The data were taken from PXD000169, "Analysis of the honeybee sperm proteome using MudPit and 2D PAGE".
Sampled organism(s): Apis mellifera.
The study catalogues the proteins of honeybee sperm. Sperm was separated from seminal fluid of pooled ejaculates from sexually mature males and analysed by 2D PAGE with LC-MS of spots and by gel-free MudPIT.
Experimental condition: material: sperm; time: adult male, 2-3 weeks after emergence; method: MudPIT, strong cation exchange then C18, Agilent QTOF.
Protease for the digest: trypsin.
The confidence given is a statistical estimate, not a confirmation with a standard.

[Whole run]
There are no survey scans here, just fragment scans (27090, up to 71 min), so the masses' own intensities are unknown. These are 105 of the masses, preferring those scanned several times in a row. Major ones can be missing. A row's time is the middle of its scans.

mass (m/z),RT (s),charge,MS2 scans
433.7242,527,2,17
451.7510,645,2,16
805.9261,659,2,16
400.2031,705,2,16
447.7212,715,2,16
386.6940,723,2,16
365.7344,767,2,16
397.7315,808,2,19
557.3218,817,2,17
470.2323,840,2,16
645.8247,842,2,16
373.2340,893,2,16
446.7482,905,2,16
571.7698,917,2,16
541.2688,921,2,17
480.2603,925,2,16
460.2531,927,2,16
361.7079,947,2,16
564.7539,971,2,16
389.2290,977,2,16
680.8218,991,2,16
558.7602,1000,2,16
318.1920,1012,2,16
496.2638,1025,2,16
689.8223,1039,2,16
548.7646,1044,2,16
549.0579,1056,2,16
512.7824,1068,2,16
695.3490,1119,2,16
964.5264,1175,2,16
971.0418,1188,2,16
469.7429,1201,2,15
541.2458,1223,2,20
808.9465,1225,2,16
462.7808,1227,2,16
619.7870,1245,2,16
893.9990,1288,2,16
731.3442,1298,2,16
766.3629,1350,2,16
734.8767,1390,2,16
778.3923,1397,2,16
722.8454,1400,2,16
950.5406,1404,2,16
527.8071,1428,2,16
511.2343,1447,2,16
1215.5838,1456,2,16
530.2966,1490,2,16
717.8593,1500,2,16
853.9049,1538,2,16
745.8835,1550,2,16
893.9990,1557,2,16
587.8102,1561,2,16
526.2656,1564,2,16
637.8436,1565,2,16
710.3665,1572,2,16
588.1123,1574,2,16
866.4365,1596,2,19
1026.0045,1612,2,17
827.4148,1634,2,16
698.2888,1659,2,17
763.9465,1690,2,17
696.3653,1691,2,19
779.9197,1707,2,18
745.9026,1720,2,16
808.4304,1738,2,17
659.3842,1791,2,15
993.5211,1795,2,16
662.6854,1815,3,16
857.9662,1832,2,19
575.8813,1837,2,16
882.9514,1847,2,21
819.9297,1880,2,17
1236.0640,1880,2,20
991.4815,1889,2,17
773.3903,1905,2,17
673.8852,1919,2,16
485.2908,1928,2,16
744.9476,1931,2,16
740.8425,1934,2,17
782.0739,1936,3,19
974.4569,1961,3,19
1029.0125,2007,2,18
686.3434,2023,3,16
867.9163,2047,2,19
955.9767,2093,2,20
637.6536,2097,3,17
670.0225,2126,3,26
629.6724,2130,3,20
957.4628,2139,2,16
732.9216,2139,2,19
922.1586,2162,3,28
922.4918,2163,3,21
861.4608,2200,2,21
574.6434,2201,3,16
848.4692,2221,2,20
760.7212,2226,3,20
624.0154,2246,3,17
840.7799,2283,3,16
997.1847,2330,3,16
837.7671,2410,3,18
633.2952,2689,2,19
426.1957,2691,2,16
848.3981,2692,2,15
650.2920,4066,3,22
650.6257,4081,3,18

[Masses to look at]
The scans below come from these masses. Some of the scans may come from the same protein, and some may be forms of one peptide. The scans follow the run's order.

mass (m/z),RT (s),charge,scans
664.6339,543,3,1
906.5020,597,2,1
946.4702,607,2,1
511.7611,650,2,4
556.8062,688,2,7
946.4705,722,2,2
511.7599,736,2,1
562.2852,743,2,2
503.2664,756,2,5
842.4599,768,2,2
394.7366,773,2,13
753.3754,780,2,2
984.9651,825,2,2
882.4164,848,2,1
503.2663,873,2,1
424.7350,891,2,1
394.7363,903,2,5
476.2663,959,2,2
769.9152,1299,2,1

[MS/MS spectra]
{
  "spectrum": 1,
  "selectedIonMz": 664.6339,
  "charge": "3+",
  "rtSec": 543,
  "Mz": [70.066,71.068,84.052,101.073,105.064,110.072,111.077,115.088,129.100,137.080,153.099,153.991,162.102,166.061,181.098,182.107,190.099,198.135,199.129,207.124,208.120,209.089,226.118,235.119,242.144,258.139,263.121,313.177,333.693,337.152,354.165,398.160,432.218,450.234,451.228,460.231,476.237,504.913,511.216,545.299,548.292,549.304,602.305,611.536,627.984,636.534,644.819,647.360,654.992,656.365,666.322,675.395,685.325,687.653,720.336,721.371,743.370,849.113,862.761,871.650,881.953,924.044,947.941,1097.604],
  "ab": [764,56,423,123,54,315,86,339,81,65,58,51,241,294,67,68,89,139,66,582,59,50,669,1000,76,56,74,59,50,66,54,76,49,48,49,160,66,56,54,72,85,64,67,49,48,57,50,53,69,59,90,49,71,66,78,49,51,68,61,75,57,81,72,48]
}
Proposed peptide: unassigned

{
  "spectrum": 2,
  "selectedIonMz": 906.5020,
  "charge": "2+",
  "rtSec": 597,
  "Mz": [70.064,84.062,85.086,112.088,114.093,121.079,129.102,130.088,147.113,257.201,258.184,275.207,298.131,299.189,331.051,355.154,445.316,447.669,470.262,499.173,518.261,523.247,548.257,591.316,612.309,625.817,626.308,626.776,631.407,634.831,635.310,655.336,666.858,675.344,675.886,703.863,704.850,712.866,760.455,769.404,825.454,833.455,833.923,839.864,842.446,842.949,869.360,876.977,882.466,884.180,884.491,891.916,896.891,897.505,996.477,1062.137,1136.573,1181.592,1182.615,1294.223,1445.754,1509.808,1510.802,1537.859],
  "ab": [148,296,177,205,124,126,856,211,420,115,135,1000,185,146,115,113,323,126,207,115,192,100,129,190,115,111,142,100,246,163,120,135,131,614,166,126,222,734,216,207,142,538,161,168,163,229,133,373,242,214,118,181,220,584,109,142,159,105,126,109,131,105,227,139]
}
Proposed peptide: RPYTHNLGLESVGIKK - 0.99
Source protein: Dihydrolipoyl dehydrogenase (LOC102655391, A0A7M7MTH1)
Ions assigned: 275.21 = y(2), 129.10 = y(1)-H2O, 712.87 = b(13)²⁺, 675.34 = b(12)-H2O²⁺, 897.51 = parent-H2O²⁺, 833.46 = b(15)²⁺, 147.11 = y(1), 445.32 = y(4), 631.41 = y(6), 882.47 = b(7), 760.46 = y(7), 130.09 = y(1)-NH3, 470.26 = b(8)²⁺, 769.40 = b(6), 112.09 = imm. R-NH3, 518.26 = b(4), 591.32 = b(10)²⁺, 634.83 = b(11)²⁺, 70.06 = imm. P, 626.31 = b(11)-NH3²⁺, 1537.86 = b(14), 258.18 = y(2)-NH3, 655.34 = b(5), 703.86 = b(13)-H2O²⁺, 1182.62 = b(10) 13C, 257.20 = y(2)-H2O, 625.82 = b(11)-H2O²⁺, 1181.59 = b(10), 1509.81 = a(14)

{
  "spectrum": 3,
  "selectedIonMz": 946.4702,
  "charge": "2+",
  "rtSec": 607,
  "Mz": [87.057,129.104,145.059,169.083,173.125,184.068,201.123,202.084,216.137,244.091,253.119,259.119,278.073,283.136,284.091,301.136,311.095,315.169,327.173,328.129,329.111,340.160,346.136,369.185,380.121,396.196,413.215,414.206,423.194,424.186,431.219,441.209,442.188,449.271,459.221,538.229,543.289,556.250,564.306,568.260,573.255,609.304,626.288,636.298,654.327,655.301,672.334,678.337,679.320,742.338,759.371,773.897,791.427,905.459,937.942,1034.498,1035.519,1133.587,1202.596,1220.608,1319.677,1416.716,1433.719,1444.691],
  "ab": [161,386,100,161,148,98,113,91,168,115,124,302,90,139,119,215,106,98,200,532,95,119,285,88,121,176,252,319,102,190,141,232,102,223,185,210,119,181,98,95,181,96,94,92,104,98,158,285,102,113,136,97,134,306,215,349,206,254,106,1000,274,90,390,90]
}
Proposed peptide: SGNSINVSVENINDSSKK - 0.99
Source protein: Dihydrolipoyl dehydrogenase (LOC102655391, A0A7M7MTH1)
Ions assigned: 1220.61 = y(11), 328.13 = b(4)-H2O, 1433.72 = y(13), 129.10 = y(1)-H2O, 1034.50 = y(9), 905.46 = y(8), 346.14 = b(4), 678.34 = y(6), 1319.68 = y(12), 1133.59 = y(10), 441.21 = b(5)-H2O, 449.27 = y(4), 937.94 = parent-NH3²⁺, 459.22 = b(5), 556.25 = b(6)-NH3, 573.26 = b(6), 216.14 = SK internal, 87.06 = imm. N, 672.33 = b(7), 173.13 = SI-CO internal, 431.22 = a(5), 759.37 = b(8), 791.43 = y(7), 244.09 = EN internal, 201.12 = SI internal, 742.34 = b(8)-NH3, 1202.60 = y(11)-H2O, 654.33 = b(7)-H2O, 442.19 = b(5)-NH3, 145.06 = b(2), 184.07 = NS-H2O internal, 655.30 = b(7)-NH3, 315.17 = NSI internal, 564.31 = y(5), 773.90 = y(14)²⁺, 329.11 = b(4)-NH3, 202.08 = NS internal, 1416.72 = y(13)-NH3

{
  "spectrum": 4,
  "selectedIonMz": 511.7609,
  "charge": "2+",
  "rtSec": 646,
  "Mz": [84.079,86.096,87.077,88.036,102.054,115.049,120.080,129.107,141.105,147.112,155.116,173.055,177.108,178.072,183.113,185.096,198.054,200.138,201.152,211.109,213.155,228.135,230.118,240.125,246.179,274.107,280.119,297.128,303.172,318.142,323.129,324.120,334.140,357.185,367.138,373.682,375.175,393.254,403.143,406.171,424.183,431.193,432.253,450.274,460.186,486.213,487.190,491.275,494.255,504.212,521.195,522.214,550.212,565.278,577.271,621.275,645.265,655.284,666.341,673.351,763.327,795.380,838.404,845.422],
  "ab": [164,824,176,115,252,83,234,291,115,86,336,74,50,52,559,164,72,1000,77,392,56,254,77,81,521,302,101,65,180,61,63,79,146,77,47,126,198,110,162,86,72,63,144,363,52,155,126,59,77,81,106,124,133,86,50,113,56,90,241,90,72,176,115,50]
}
Proposed peptide: NLETDGFVK - 0.99
Source protein: Dihydrolipoyl dehydrogenase (LOC102655391, A0A7M7MTH1)
Ions assigned: 200.14 = a(2), 86.10 = imm. L/I, 246.18 = y(2), 211.11 = b(2)-NH3, 450.27 = y(4), 274.11 = TDG internal, 228.14 = b(2), 102.05 = imm. E, 666.34 = y(6), 120.08 = imm. F, 795.38 = y(7), 84.08 = imm. K-NH3, 403.14 = ETDG internal, 432.25 = y(4)-H2O, 88.04 = imm. D, 393.25 = y(3), 147.11 = y(1), 565.28 = y(5), 357.19 = b(3), 173.06 = DG internal

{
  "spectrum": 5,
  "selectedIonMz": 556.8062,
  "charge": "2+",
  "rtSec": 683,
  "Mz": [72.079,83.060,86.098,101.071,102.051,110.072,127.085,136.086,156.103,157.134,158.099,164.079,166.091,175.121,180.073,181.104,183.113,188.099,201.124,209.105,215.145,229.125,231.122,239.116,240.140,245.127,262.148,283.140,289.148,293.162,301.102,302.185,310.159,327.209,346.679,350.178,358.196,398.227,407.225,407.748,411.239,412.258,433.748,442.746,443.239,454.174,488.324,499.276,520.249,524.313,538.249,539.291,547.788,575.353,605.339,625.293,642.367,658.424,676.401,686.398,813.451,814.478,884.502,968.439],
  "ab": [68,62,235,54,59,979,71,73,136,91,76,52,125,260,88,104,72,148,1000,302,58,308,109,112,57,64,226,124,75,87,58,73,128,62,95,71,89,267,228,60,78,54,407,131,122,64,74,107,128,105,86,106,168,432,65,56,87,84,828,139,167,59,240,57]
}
Proposed peptide: none found

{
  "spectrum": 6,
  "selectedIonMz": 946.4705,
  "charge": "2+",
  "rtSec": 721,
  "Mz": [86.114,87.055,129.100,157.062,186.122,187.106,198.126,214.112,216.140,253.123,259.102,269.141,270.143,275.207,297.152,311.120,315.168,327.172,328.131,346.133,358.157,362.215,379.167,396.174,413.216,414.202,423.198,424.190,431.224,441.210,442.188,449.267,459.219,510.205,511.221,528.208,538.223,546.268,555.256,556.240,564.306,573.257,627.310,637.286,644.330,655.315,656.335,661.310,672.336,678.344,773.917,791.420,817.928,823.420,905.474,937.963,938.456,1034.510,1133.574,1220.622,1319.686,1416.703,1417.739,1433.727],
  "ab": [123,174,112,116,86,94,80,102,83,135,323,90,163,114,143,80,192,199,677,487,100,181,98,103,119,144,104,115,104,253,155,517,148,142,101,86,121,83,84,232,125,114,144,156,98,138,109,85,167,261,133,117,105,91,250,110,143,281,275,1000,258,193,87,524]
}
Same precursor as scan 3, but 2 min later. Shared peaks include scan 3's y(6), y(7), y(8), y(9), y(10), y(11), y(12) and y(13).
Proposed peptide: SGNSINVSVENINDSSKK - 0.99
Source protein: Dihydrolipoyl dehydrogenase (LOC102655391, A0A7M7MTH1)
Ions assigned: 1220.62 = y(11), 328.13 = b(4)-H2O, 1433.73 = y(13), 449.27 = y(4), 346.13 = b(4), 259.10 = b(3), 1034.51 = y(9), 1133.57 = y(10), 678.34 = y(6), 1319.69 = y(12), 441.21 = b(5)-H2O, 905.47 = y(8), 556.24 = b(6)-NH3, 1416.70 = y(13)-NH3, 315.17 = NSI internal, 87.06 = imm. N, 672.34 = b(7), 442.19 = b(5)-NH3, 459.22 = b(5), 297.15 = NSI-H2O internal, 938.46 = parent-NH3²⁺ 13C, 655.32 = b(7)-NH3, 773.92 = y(14)²⁺, 564.31 = y(5), 791.42 = y(7), 275.21 = y(2), 573.26 = b(6), 129.10 = y(1)-H2O, 937.96 = parent-NH3²⁺, 431.22 = a(5), 644.33 = a(7), 187.11 = VS internal, 661.31 = y(6)-NH3, 555.26 = b(6)-H2O, 546.27 = y(5)-H2O

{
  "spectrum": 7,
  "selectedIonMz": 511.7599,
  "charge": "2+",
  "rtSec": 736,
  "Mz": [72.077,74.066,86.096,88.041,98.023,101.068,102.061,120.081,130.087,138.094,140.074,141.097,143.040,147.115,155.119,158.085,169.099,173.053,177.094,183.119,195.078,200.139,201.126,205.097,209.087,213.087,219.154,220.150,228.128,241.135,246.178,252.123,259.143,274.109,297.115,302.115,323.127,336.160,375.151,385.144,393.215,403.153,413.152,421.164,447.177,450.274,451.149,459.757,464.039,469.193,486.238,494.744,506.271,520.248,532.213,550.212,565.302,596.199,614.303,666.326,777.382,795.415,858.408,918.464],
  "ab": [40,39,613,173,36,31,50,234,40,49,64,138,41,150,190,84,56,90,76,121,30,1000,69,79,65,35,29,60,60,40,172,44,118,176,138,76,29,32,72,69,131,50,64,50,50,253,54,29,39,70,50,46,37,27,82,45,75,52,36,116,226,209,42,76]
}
The same precursor as scan 4. Shared peaks include scan 4's b(2), y(1), y(2), y(4) and y(6).
Proposed peptide: NLETDGFVK - 0.99
Source protein: Dihydrolipoyl dehydrogenase (LOC102655391, A0A7M7MTH1)
Ions assigned: 200.14 = a(2), 86.10 = imm. L/I, 450.27 = y(4), 120.08 = imm. F, 777.38 = y(7)-H2O, 795.42 = y(7), 274.11 = TDG internal, 88.04 = imm. D, 246.18 = y(2), 147.12 = y(1), 666.33 = y(6), 173.05 = DG internal, 205.10 = GF internal, 565.30 = y(5), 228.13 = b(2), 403.15 = ETDG internal, 858.41 = b(8)-H2O, 130.09 = y(1)-NH3

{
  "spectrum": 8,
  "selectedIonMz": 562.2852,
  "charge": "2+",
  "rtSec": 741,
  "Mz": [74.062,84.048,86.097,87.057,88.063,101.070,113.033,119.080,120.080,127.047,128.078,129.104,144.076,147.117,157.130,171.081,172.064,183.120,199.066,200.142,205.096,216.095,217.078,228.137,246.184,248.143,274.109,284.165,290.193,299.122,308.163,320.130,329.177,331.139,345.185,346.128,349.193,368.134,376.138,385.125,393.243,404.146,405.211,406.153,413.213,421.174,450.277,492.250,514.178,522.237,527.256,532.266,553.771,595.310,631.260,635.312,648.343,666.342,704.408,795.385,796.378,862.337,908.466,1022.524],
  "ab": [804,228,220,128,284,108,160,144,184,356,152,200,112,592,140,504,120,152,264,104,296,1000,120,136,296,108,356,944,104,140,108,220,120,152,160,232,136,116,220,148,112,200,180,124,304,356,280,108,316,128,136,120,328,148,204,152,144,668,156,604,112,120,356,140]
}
Compared with scan 4, this peptide measures about 101.05 Da heavier. Recurring here: that scan's y(1), y(2), y(4), y(6) and y(7). Shifted by that mass: scan 4's b(2) to 329.18 (b(3) here).
Proposed peptide: TNLETDGFVK - 0.99
Source protein: Dihydrolipoyl dehydrogenase (LOC102655391, A0A7M7MTH1)
Ions assigned: 216.10 = b(2), 74.06 = a(1), 666.34 = y(6), 795.39 = y(7), 147.12 = y(1), 421.17 = TDGF internal, 908.47 = y(8), 553.77 = parent-NH3²⁺, 246.18 = y(2), 450.28 = y(4), 199.07 = b(2)-NH3, 346.13 = ETD internal, 86.10 = imm. L/I, 129.10 = y(1)-H2O, 120.08 = imm. F, 648.34 = y(6)-H2O, 1022.52 = y(9), 87.06 = imm. N, 329.18 = b(3), 393.24 = y(3), 796.38 = y(7) 13C

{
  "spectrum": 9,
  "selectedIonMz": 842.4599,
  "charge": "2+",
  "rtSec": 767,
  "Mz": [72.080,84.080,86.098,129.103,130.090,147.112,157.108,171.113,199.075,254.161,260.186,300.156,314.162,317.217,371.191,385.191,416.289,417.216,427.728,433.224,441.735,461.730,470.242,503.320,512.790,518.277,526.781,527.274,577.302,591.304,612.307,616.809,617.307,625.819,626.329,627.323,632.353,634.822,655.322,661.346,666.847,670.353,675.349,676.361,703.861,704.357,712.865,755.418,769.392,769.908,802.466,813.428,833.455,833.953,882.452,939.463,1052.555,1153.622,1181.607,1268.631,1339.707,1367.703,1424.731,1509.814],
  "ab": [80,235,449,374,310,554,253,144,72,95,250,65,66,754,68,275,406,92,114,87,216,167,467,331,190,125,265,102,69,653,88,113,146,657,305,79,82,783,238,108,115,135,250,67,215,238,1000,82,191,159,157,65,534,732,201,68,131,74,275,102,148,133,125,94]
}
Against scan 2, this peptide measures about 128.08 Da lighter. Shared peaks include scan 2's b(5), b(7), b(10), b(10)²⁺, b(11)²⁺, b(13)²⁺ and y(1). Moved by the same mass: scan 2's y(6) to 503.32 (y(5) here).
Proposed peptide: RPYTHNLGLESVGIK - 0.99
Source protein: Dihydrolipoyl dehydrogenase (LOC102655391, A0A7M7MTH1)
Ions assigned: 712.87 = b(13)²⁺, 634.82 = b(11)²⁺, 317.22 = y(3), 833.95 = parent-NH3²⁺, 625.82 = b(11)-H2O²⁺, 591.30 = b(10)²⁺, 147.11 = y(1), 833.46 = parent-H2O²⁺, 470.24 = b(8)²⁺, 86.10 = imm. L/I, 416.29 = y(4), 129.10 = y(1)-H2O, 503.32 = y(5), 130.09 = y(1)-NH3, 626.33 = b(11)-H2O²⁺ 13C, 1181.61 = b(10), 526.78 = b(9)²⁺, 675.35 = b(12)-H2O²⁺, 655.32 = b(5), 704.36 = b(13)-NH3²⁺, 84.08 = imm. K-NH3, 441.74 = b(7)²⁺, 703.86 = b(13)-H2O²⁺, 882.45 = b(7), 461.73 = b(8)-NH3²⁺, 802.47 = y(8), 1339.71 = a(12), 171.11 = LG internal, 1367.70 = b(12), 1052.56 = b(9), 1424.73 = b(13), 518.28 = b(4), 527.27 = b(9)²⁺ 13C, 1268.63 = b(11), 254.16 = b(2), 1509.81 = y(14)-H2O, 417.22 = b(3), 433.22 = b(7)-NH3²⁺, 755.42 = y(14)-H2O²⁺, 632.35 = y(6), 72.08 = imm. V, 1153.62 = a(10), 939.46 = b(8), 300.16 = GLE internal

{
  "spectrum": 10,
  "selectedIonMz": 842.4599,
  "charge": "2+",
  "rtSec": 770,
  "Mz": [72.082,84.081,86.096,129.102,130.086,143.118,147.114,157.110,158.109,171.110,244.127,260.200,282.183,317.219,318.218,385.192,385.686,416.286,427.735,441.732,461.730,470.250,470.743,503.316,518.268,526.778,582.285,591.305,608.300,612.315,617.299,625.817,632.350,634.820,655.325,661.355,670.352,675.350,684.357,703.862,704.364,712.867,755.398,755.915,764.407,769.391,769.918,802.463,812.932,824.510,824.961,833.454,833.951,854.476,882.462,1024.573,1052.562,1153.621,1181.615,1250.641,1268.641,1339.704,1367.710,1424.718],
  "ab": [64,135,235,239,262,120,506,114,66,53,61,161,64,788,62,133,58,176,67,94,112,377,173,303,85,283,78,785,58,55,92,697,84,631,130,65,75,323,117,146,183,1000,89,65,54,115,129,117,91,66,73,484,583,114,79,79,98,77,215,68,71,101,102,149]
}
Same precursor as scan 9 and at about the same time. The peaks in common include scan 9's b(13), b(13)²⁺, y(1), y(3), y(4), y(5), y(6) and y(8).
Proposed peptide: RPYTHNLGLESVGIK - 0.99
Source protein: Dihydrolipoyl dehydrogenase (LOC102655391, A0A7M7MTH1)
Ions assigned: 712.87 = b(13)²⁺, 317.22 = y(3), 591.31 = b(10)²⁺, 625.82 = b(11)-H2O²⁺, 634.82 = b(11)²⁺, 833.95 = parent-NH3²⁺, 147.11 = y(1), 833.45 = parent-H2O²⁺, 470.25 = b(8)²⁺, 675.35 = b(12)-H2O²⁺, 503.32 = y(5), 526.78 = b(9)²⁺, 130.09 = y(1)-NH3, 129.10 = y(1)-H2O, 86.10 = imm. L/I, 1181.62 = b(10), 704.36 = b(13)-NH3²⁺, 416.29 = y(4), 260.20 = y(2), 1424.72 = b(13), 703.86 = b(13)-H2O²⁺, 84.08 = imm. K-NH3, 655.33 = b(5), 143.12 = LG-CO internal, 684.36 = b(12)²⁺, 802.46 = y(8), 769.39 = b(6), 461.73 = b(8)-NH3²⁺, 1367.71 = b(12), 1339.70 = a(12), 1052.56 = b(9), 441.73 = b(7)²⁺, 755.40 = y(14)-H2O²⁺, 518.27 = b(4), 632.35 = y(6), 1024.57 = a(9), 882.46 = b(7), 582.29 = b(10)-H2O²⁺, 1153.62 = a(10), 1268.64 = b(11), 1250.64 = b(11)-H2O, 755.92 = y(14)-NH3²⁺, 72.08 = imm. V, 318.22 = y(3) 13C, 244.13 = SVG internal, 764.41 = y(14)²⁺, 171.11 = LG internal

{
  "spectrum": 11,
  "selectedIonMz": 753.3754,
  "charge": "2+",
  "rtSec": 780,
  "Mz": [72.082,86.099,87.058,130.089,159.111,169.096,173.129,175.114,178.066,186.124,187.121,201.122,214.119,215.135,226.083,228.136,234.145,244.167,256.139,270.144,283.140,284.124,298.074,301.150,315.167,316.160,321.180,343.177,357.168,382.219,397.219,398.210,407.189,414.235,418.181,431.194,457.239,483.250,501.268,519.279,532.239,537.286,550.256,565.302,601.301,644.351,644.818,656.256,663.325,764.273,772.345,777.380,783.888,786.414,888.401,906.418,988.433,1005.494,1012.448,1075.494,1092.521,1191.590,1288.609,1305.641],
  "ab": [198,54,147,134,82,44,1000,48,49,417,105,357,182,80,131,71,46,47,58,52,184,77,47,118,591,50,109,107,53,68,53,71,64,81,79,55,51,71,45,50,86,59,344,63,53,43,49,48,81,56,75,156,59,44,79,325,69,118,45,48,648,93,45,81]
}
Proposed peptide: SINVSVENINDSSK - 0.99
Source protein: Dihydrolipoyl dehydrogenase (LOC102655391, A0A7M7MTH1)
Ions assigned: 173.13 = a(2), 1092.52 = y(10), 315.17 = b(3), 186.12 = NV-CO internal, 201.12 = b(2), 550.26 = y(5), 906.42 = y(8), 72.08 = imm. V, 283.14 = NVS-H2O internal, 214.12 = NV internal, 777.38 = y(7), 87.06 = imm. N, 130.09 = y(1)-NH3, 301.15 = NVS internal, 1005.49 = y(9), 321.18 = y(3), 1191.59 = y(11), 532.24 = y(5)-H2O, 663.33 = y(6), 414.24 = b(4), 1305.64 = y(12), 888.40 = y(8)-H2O, 228.14 = IN internal, 483.25 = b(5)-H2O, 86.10 = imm. L/I, 644.82 = y(12)-NH3²⁺, 1075.49 = y(10)-NH3, 234.15 = y(2), 501.27 = b(5), 1288.61 = y(12)-NH3

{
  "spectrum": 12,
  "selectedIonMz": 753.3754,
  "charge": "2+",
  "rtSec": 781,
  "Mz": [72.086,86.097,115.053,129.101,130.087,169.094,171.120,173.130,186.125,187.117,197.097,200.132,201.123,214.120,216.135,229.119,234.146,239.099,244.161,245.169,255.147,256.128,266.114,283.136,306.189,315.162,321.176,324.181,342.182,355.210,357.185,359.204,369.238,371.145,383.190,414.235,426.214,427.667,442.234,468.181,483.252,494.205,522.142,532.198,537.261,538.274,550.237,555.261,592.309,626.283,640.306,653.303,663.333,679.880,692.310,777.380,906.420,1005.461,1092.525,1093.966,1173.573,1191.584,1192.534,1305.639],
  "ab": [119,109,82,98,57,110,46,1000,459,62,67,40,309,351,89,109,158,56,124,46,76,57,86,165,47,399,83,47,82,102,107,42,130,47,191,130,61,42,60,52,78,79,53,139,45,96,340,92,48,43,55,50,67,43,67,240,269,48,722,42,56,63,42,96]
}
The same precursor as scan 11 and at about the same time. Shared peaks include scan 11's y(2), y(3), y(6), y(7), y(8), y(10), y(11) and y(12).
Proposed peptide: SINVSVENINDSSK - 0.99
Source protein: Dihydrolipoyl dehydrogenase (LOC102655391, A0A7M7MTH1)
Ions assigned: 173.13 = a(2), 1092.53 = y(10), 186.13 = NV-CO internal, 315.16 = b(3), 214.12 = NV internal, 550.24 = y(5), 201.12 = b(2), 906.42 = y(8), 777.38 = y(7), 234.15 = y(2), 414.24 = b(4), 86.10 = imm. L/I, 229.12 = VE internal, 129.10 = y(1)-H2O, 1305.64 = y(12), 216.14 = y(2)-H2O, 321.18 = y(3), 342.18 = NIN internal, 483.25 = b(5)-H2O, 663.33 = y(6), 1191.58 = y(11), 130.09 = y(1)-NH3, 1173.57 = y(11)-H2O, 653.30 = y(12)²⁺, 1005.46 = y(9)

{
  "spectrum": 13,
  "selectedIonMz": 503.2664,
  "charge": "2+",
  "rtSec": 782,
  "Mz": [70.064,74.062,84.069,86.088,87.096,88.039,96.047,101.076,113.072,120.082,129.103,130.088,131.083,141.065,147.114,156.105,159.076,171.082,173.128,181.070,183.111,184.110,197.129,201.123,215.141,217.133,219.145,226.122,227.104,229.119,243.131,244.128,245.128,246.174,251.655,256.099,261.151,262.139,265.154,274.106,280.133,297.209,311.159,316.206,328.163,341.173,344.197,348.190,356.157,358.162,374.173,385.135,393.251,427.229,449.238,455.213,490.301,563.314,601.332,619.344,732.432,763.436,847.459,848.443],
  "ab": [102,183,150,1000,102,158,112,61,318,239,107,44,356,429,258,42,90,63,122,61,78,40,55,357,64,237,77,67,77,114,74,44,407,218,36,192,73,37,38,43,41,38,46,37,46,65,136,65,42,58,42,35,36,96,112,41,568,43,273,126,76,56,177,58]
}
Proposed peptide: GTDIEPFVK - 0.99
Source protein: Uncharacterized protein LOC724385 isoform X1 (LOC724385, A0A7M7L7K6)
Ions assigned: 490.30 = y(4), 141.07 = b(2)-H2O, 131.08 = a(2), 601.33 = y(5)-H2O, 147.11 = y(1), 120.08 = imm. F, 256.10 = b(3)-H2O, 74.06 = imm. T, 847.46 = y(7), 88.04 = imm. D, 344.20 = PFV internal, 619.34 = y(5), 129.10 = y(1)-H2O, 70.06 = imm. P, 159.08 = b(2), 732.43 = y(6), 358.16 = DIE internal, 130.09 = y(1)-NH3, 274.11 = b(3), 356.16 = EPF-H2O internal, 374.17 = EPF internal, 455.21 = DIEP internal, 393.25 = y(3)

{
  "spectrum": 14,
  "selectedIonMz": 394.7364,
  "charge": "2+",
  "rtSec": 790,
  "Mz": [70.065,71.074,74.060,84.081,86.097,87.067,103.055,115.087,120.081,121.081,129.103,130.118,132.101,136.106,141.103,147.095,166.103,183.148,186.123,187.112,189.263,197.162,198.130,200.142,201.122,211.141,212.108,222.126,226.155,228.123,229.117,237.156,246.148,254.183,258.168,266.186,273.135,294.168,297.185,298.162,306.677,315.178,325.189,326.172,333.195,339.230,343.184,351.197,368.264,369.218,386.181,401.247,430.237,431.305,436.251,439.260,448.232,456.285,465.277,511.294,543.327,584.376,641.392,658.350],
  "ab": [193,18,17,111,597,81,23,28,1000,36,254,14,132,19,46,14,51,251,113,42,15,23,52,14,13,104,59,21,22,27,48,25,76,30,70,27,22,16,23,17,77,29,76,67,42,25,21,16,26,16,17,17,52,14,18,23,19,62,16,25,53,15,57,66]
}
Proposed peptide: FGKPINL - 0.99
Source protein: Dihydrolipoyl dehydrogenase (LOC102655391, A0A7M7MTH1)
Ions assigned: 120.08 = imm. F, 86.10 = imm. L/I, 183.15 = PI-CO internal, 70.07 = imm. P, 132.10 = y(1), 186.12 = GK internal, 84.08 = imm. K-NH3, 211.14 = PI internal, 246.15 = y(2), 325.19 = PIN internal, 456.29 = y(4), 641.39 = y(6), 543.33 = b(5), 430.24 = b(4), 229.12 = y(2)-NH3, 333.20 = b(3), 315.18 = b(3)-H2O, 439.26 = y(4)-NH3, 226.16 = KP internal, 584.38 = y(5)

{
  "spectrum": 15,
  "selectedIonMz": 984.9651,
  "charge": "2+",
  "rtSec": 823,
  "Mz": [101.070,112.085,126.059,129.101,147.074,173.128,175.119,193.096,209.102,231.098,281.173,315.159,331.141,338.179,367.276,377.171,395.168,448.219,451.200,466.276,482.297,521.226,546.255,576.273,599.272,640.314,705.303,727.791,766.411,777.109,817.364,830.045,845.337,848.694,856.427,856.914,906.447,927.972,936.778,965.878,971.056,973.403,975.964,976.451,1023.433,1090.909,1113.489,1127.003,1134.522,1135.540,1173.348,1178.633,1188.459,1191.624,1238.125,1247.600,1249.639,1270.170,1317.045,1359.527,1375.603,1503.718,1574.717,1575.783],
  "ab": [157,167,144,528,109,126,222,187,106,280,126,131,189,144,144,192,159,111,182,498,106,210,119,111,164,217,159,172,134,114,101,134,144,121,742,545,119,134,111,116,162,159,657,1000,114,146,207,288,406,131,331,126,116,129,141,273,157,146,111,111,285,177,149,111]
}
Proposed peptide: EQHAQQIYDQFDKYR - 0.99
Source protein: Golgin subfamily A member 6-like protein 22 (102653947, A0A7M7LQC0)
Ions assigned: 976.45 = parent-NH3²⁺, 856.43 = y(6), 975.96 = parent-H2O²⁺, 466.28 = y(3), 1134.52 = y(8), 1247.60 = y(9), 175.12 = y(1), 1113.49 = b(9), 1503.72 = y(11), 112.09 = imm. R-NH3, 395.17 = b(3), 705.30 = b(6)-NH3, 101.07 = imm. Q, 338.18 = y(2), 1135.54 = y(8) 13C

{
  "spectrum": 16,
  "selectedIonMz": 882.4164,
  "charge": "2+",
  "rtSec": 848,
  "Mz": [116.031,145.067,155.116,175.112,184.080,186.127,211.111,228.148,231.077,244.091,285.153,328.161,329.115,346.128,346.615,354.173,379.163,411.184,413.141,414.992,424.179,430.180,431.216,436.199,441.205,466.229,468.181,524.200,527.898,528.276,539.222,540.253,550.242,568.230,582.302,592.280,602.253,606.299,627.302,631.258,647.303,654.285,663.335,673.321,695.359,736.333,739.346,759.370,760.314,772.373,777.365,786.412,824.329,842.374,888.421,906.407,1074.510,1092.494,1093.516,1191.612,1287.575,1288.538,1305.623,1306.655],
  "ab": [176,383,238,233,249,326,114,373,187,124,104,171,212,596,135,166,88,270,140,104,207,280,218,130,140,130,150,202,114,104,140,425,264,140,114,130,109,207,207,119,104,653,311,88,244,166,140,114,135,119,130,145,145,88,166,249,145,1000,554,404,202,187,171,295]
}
Compared with scan 3, the neutral mass is about 128.11 Da lighter. Shared peaks include that scan's b(4) and b(8). Shifted by that mass: scan 3's y(5) to 436.20 (y(4) here), y(6) to 550.24 (y(5) here), y(7) to 663.34 (y(6) here), y(8) to 777.37 (y(7) here), y(9) to 906.41 (y(8) here).
Proposed peptide: SGNSINVSVENINDSSK - 0.99
Source protein: Dihydrolipoyl dehydrogenase (LOC102655391, A0A7M7MTH1)
Ions assigned: 1092.49 = y(10), 346.13 = b(4), 1191.61 = y(11), 663.34 = y(6), 550.24 = y(5), 906.41 = y(8), 329.12 = b(4)-NH3, 1287.58 = y(12)-H2O, 1305.62 = y(12), 888.42 = y(8)-H2O, 1074.51 = y(10)-H2O, 441.21 = b(5)-H2O, 760.31 = y(7)-NH3, 436.20 = y(4), 777.37 = y(7), 759.37 = b(8)

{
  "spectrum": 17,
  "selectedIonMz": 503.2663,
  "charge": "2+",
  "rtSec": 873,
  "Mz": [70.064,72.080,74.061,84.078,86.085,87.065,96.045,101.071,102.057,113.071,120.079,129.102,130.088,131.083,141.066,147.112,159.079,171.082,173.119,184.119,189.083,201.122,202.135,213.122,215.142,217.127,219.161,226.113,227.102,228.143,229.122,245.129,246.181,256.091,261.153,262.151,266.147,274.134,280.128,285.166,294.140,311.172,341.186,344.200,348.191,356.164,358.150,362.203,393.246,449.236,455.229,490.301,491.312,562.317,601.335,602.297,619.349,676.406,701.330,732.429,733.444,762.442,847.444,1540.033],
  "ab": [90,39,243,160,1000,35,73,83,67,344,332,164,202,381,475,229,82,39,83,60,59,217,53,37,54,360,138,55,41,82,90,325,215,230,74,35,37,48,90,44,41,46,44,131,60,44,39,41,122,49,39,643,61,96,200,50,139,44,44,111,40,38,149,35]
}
The same precursor as scan 13, but 2 min later. The peaks in common include scan 13's b(2), y(1), y(3), y(4), y(5), y(6) and y(7).
Proposed peptide: GTDIEPFVK - 0.99
Source protein: Uncharacterized protein LOC724385 isoform X1 (LOC724385, A0A7M7L7K6)
Ions assigned: 490.30 = y(4), 141.07 = b(2)-H2O, 131.08 = a(2), 120.08 = imm. F, 245.13 = PF internal, 74.06 = imm. T, 256.09 = b(3)-H2O, 147.11 = y(1), 201.12 = DI-CO internal, 246.18 = y(2), 130.09 = y(1)-NH3, 601.34 = y(5)-H2O, 129.10 = y(1)-H2O, 847.44 = y(7), 619.35 = y(5), 344.20 = PFV internal, 393.25 = y(3), 732.43 = y(6), 70.06 = imm. P, 229.12 = DI internal, 159.08 = b(2), 102.06 = imm. E, 491.31 = y(4) 13C, 602.30 = y(5)-NH3, 227.10 = EP internal, 733.44 = y(6) 13C, 72.08 = imm. V

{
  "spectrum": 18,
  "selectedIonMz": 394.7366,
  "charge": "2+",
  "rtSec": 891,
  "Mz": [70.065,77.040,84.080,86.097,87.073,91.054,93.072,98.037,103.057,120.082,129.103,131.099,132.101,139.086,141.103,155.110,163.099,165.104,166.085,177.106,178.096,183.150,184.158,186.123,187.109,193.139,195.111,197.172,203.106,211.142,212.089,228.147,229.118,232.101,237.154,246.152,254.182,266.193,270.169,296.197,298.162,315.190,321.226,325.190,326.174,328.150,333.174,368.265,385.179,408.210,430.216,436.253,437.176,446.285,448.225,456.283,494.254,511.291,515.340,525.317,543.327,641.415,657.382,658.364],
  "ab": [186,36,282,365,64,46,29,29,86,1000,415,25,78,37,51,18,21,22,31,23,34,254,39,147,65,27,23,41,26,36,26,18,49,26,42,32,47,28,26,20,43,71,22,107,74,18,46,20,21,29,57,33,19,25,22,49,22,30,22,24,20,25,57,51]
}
The same precursor as scan 14, but 2 min later. Recurring here: scan 14's b(5), y(1), y(2) and y(4).
Proposed peptide: FGKPINL - 0.75 / something else - 0.25
Source protein: Dihydrolipoyl dehydrogenase (LOC102655391, A0A7M7MTH1), if the peptide is right
Ions assigned: 120.08 = imm. F, 86.10 = imm. L/I, 84.08 = imm. K-NH3, 183.15 = PI-CO internal, 70.07 = imm. P, 186.12 = GK internal, 325.19 = PIN internal, 132.10 = y(1), 315.19 = b(3)-H2O, 657.38 = b(6), 229.12 = y(2)-NH3, 456.28 = y(4), 211.14 = PI internal, 246.15 = y(2), 641.42 = y(6), 525.32 = b(5)-H2O, 177.11 = a(2), 515.34 = a(5), 543.33 = b(5)

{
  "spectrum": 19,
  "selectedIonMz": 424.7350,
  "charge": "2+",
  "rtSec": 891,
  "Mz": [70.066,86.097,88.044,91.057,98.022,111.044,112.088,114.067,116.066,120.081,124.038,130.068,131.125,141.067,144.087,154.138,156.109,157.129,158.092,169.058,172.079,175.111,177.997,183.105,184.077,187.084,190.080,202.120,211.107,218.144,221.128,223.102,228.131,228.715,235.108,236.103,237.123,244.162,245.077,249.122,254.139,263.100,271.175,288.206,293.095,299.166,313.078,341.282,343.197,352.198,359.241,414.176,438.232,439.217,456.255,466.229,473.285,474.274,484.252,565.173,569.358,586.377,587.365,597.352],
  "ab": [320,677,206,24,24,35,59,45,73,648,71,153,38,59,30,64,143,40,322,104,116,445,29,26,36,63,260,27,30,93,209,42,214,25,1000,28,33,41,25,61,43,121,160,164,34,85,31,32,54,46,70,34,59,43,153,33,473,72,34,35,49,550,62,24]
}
Proposed peptide: DFINAIR - 0.95
Source protein: Uncharacterized protein LOC724385 isoform X1 (LOC724385, A0A7M7L7K6)
Ions assigned: 235.11 = a(2), 86.10 = imm. L/I, 120.08 = imm. F, 586.38 = y(5), 473.29 = y(4), 158.09 = y(1)-NH3, 228.13 = IN internal, 288.21 = y(2), 271.18 = y(2)-NH3, 456.26 = y(4)-NH3, 263.10 = b(2), 359.24 = y(3), 112.09 = imm. R-NH3, 569.36 = y(5)-NH3

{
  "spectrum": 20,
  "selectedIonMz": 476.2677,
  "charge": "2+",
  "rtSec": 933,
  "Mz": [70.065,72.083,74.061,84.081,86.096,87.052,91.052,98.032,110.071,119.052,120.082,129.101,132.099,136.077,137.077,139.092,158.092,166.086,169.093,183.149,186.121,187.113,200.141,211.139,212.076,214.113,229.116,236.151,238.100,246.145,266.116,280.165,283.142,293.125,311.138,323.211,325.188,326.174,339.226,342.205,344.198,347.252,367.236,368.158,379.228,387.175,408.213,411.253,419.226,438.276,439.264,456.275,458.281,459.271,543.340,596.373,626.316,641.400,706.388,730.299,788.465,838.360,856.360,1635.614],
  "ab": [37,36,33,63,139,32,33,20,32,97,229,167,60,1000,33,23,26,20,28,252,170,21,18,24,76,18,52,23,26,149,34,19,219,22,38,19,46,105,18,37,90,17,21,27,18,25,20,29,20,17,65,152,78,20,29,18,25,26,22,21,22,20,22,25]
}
Against scan 14, this peptide measures about 163.06 Da heavier. Shared peaks include that scan's y(1), y(2), y(4) and y(6). Moved by the same mass: that scan's b(5) to 706.39 (b(6) here).
Proposed peptide: YFGKPINL - 0.99
Source protein: Dihydrolipoyl dehydrogenase (LOC102655391, A0A7M7MTH1)
Ions assigned: 136.08 = imm. Y, 120.08 = imm. F, 283.14 = a(2), 186.12 = GK internal, 456.28 = y(4), 246.15 = y(2), 86.10 = imm. L/I, 84.08 = imm. K-NH3, 132.10 = y(1), 229.12 = y(2)-NH3, 325.19 = PIN internal, 311.14 = b(2), 70.07 = imm. P, 342.21 = y(3)-NH3, 137.08 = imm. Y 13C, 87.05 = imm. N, 368.16 = b(3), 641.40 = y(6), 293.13 = b(2)-H2O, 706.39 = b(6), 788.47 = y(7), 438.28 = y(4)-H2O

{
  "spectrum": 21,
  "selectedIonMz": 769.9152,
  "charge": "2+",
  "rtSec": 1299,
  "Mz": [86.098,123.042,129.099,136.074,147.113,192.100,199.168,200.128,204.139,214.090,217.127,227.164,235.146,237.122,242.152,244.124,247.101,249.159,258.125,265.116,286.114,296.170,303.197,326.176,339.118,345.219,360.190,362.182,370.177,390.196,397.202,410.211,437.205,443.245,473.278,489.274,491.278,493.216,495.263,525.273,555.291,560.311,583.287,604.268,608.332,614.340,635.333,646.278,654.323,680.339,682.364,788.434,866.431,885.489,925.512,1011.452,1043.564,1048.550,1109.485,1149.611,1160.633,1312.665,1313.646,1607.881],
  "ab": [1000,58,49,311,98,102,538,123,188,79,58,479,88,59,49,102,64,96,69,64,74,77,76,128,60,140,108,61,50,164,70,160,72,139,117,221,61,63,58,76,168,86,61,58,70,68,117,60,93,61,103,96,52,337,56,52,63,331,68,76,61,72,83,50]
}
Proposed peptide: IIYTYPEVAWVGK - 0.99
Source protein: Dihydrolipoyl dehydrogenase (LOC102655391, A0A7M7MTH1)
Ions assigned: 86.10 = imm. L/I, 885.49 = y(8), 1048.55 = y(9), 136.07 = imm. Y, 489.27 = y(4), 204.14 = y(2), 443.25 = y(8)²⁺, 326.18 = PEV internal, 473.28 = b(4)-H2O, 682.36 = PEVAWV internal, 147.11 = y(1), 788.43 = y(7), 560.31 = y(5), 303.20 = y(3), 1149.61 = y(10), 1312.67 = y(11), 397.20 = PEVA internal, 258.13 = AW internal, 265.12 = YT internal, 491.28 = b(4), 583.29 = PEVAW internal, 237.12 = YT-CO internal

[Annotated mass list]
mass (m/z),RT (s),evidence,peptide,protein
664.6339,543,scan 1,unknown,-
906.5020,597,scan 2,RPYTHNLGLESVGIKK,Dihydrolipoyl dehydrogenase (A0A7M7MTH1)
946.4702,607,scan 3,SGNSINVSVENINDSSKK,Dihydrolipoyl dehydrogenase (A0A7M7MTH1)
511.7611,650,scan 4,NLETDGFVK,Dihydrolipoyl dehydrogenase (A0A7M7MTH1)
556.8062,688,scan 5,unknown,-
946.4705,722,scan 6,SGNSINVSVENINDSSKK,Dihydrolipoyl dehydrogenase (A0A7M7MTH1)
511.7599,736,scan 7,NLETDGFVK,Dihydrolipoyl dehydrogenase (A0A7M7MTH1)
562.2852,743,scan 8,TNLETDGFVK,Dihydrolipoyl dehydrogenase (A0A7M7MTH1)
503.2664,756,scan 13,GTDIEPFVK,Uncharacterized protein LOC724385 isoform X1 (A0A7M7L7K6)
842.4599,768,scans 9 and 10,RPYTHNLGLESVGIK,Dihydrolipoyl dehydrogenase (A0A7M7MTH1)
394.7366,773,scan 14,FGKPINL,Dihydrolipoyl dehydrogenase (A0A7M7MTH1)
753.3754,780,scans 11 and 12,SINVSVENINDSSK,Dihydrolipoyl dehydrogenase (A0A7M7MTH1)
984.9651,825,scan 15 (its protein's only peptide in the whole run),EQHAQQIYDQFDKYR,Golgin subfamily A member 6-like protein 22 (A0A7M7LQC0) (rests on one peptide)
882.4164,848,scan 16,SGNSINVSVENINDSSK,Dihydrolipoyl dehydrogenase (A0A7M7MTH1)
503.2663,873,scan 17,GTDIEPFVK,Uncharacterized protein LOC724385 isoform X1 (A0A7M7L7K6)
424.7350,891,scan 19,DFINAIR,Uncharacterized protein LOC724385 isoform X1 (A0A7M7L7K6)
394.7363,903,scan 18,FGKPINL (uncertain),"Dihydrolipoyl dehydrogenase (A0A7M7MTH1), if the peptide is right"
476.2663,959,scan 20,YFGKPINL,Dihydrolipoyl dehydrogenase (A0A7M7MTH1)
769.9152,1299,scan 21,IIYTYPEVAWVGK,Dihydrolipoyl dehydrogenase (A0A7M7MTH1)

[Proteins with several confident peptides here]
- Scans 2, 3, 4, 6, 7, 8, 9, 10, 11, 12, 14, 16, 20 and 21: 10 peptides of Dihydrolipoyl dehydrogenase (LOC102655391, A0A7M7MTH1). These scans cover residues 282-299, 314-329, 390-402, 429-438 and 500-507 of its 507 residues. Scan 18 may belong here too.
- Scans 13, 17 and 19: 2 peptides of Uncharacterized protein LOC724385 isoform X1 (LOC724385, A0A7M7L7K6). These scans cover residues 1589-1597 and 1623-1629 of its 1698 residues.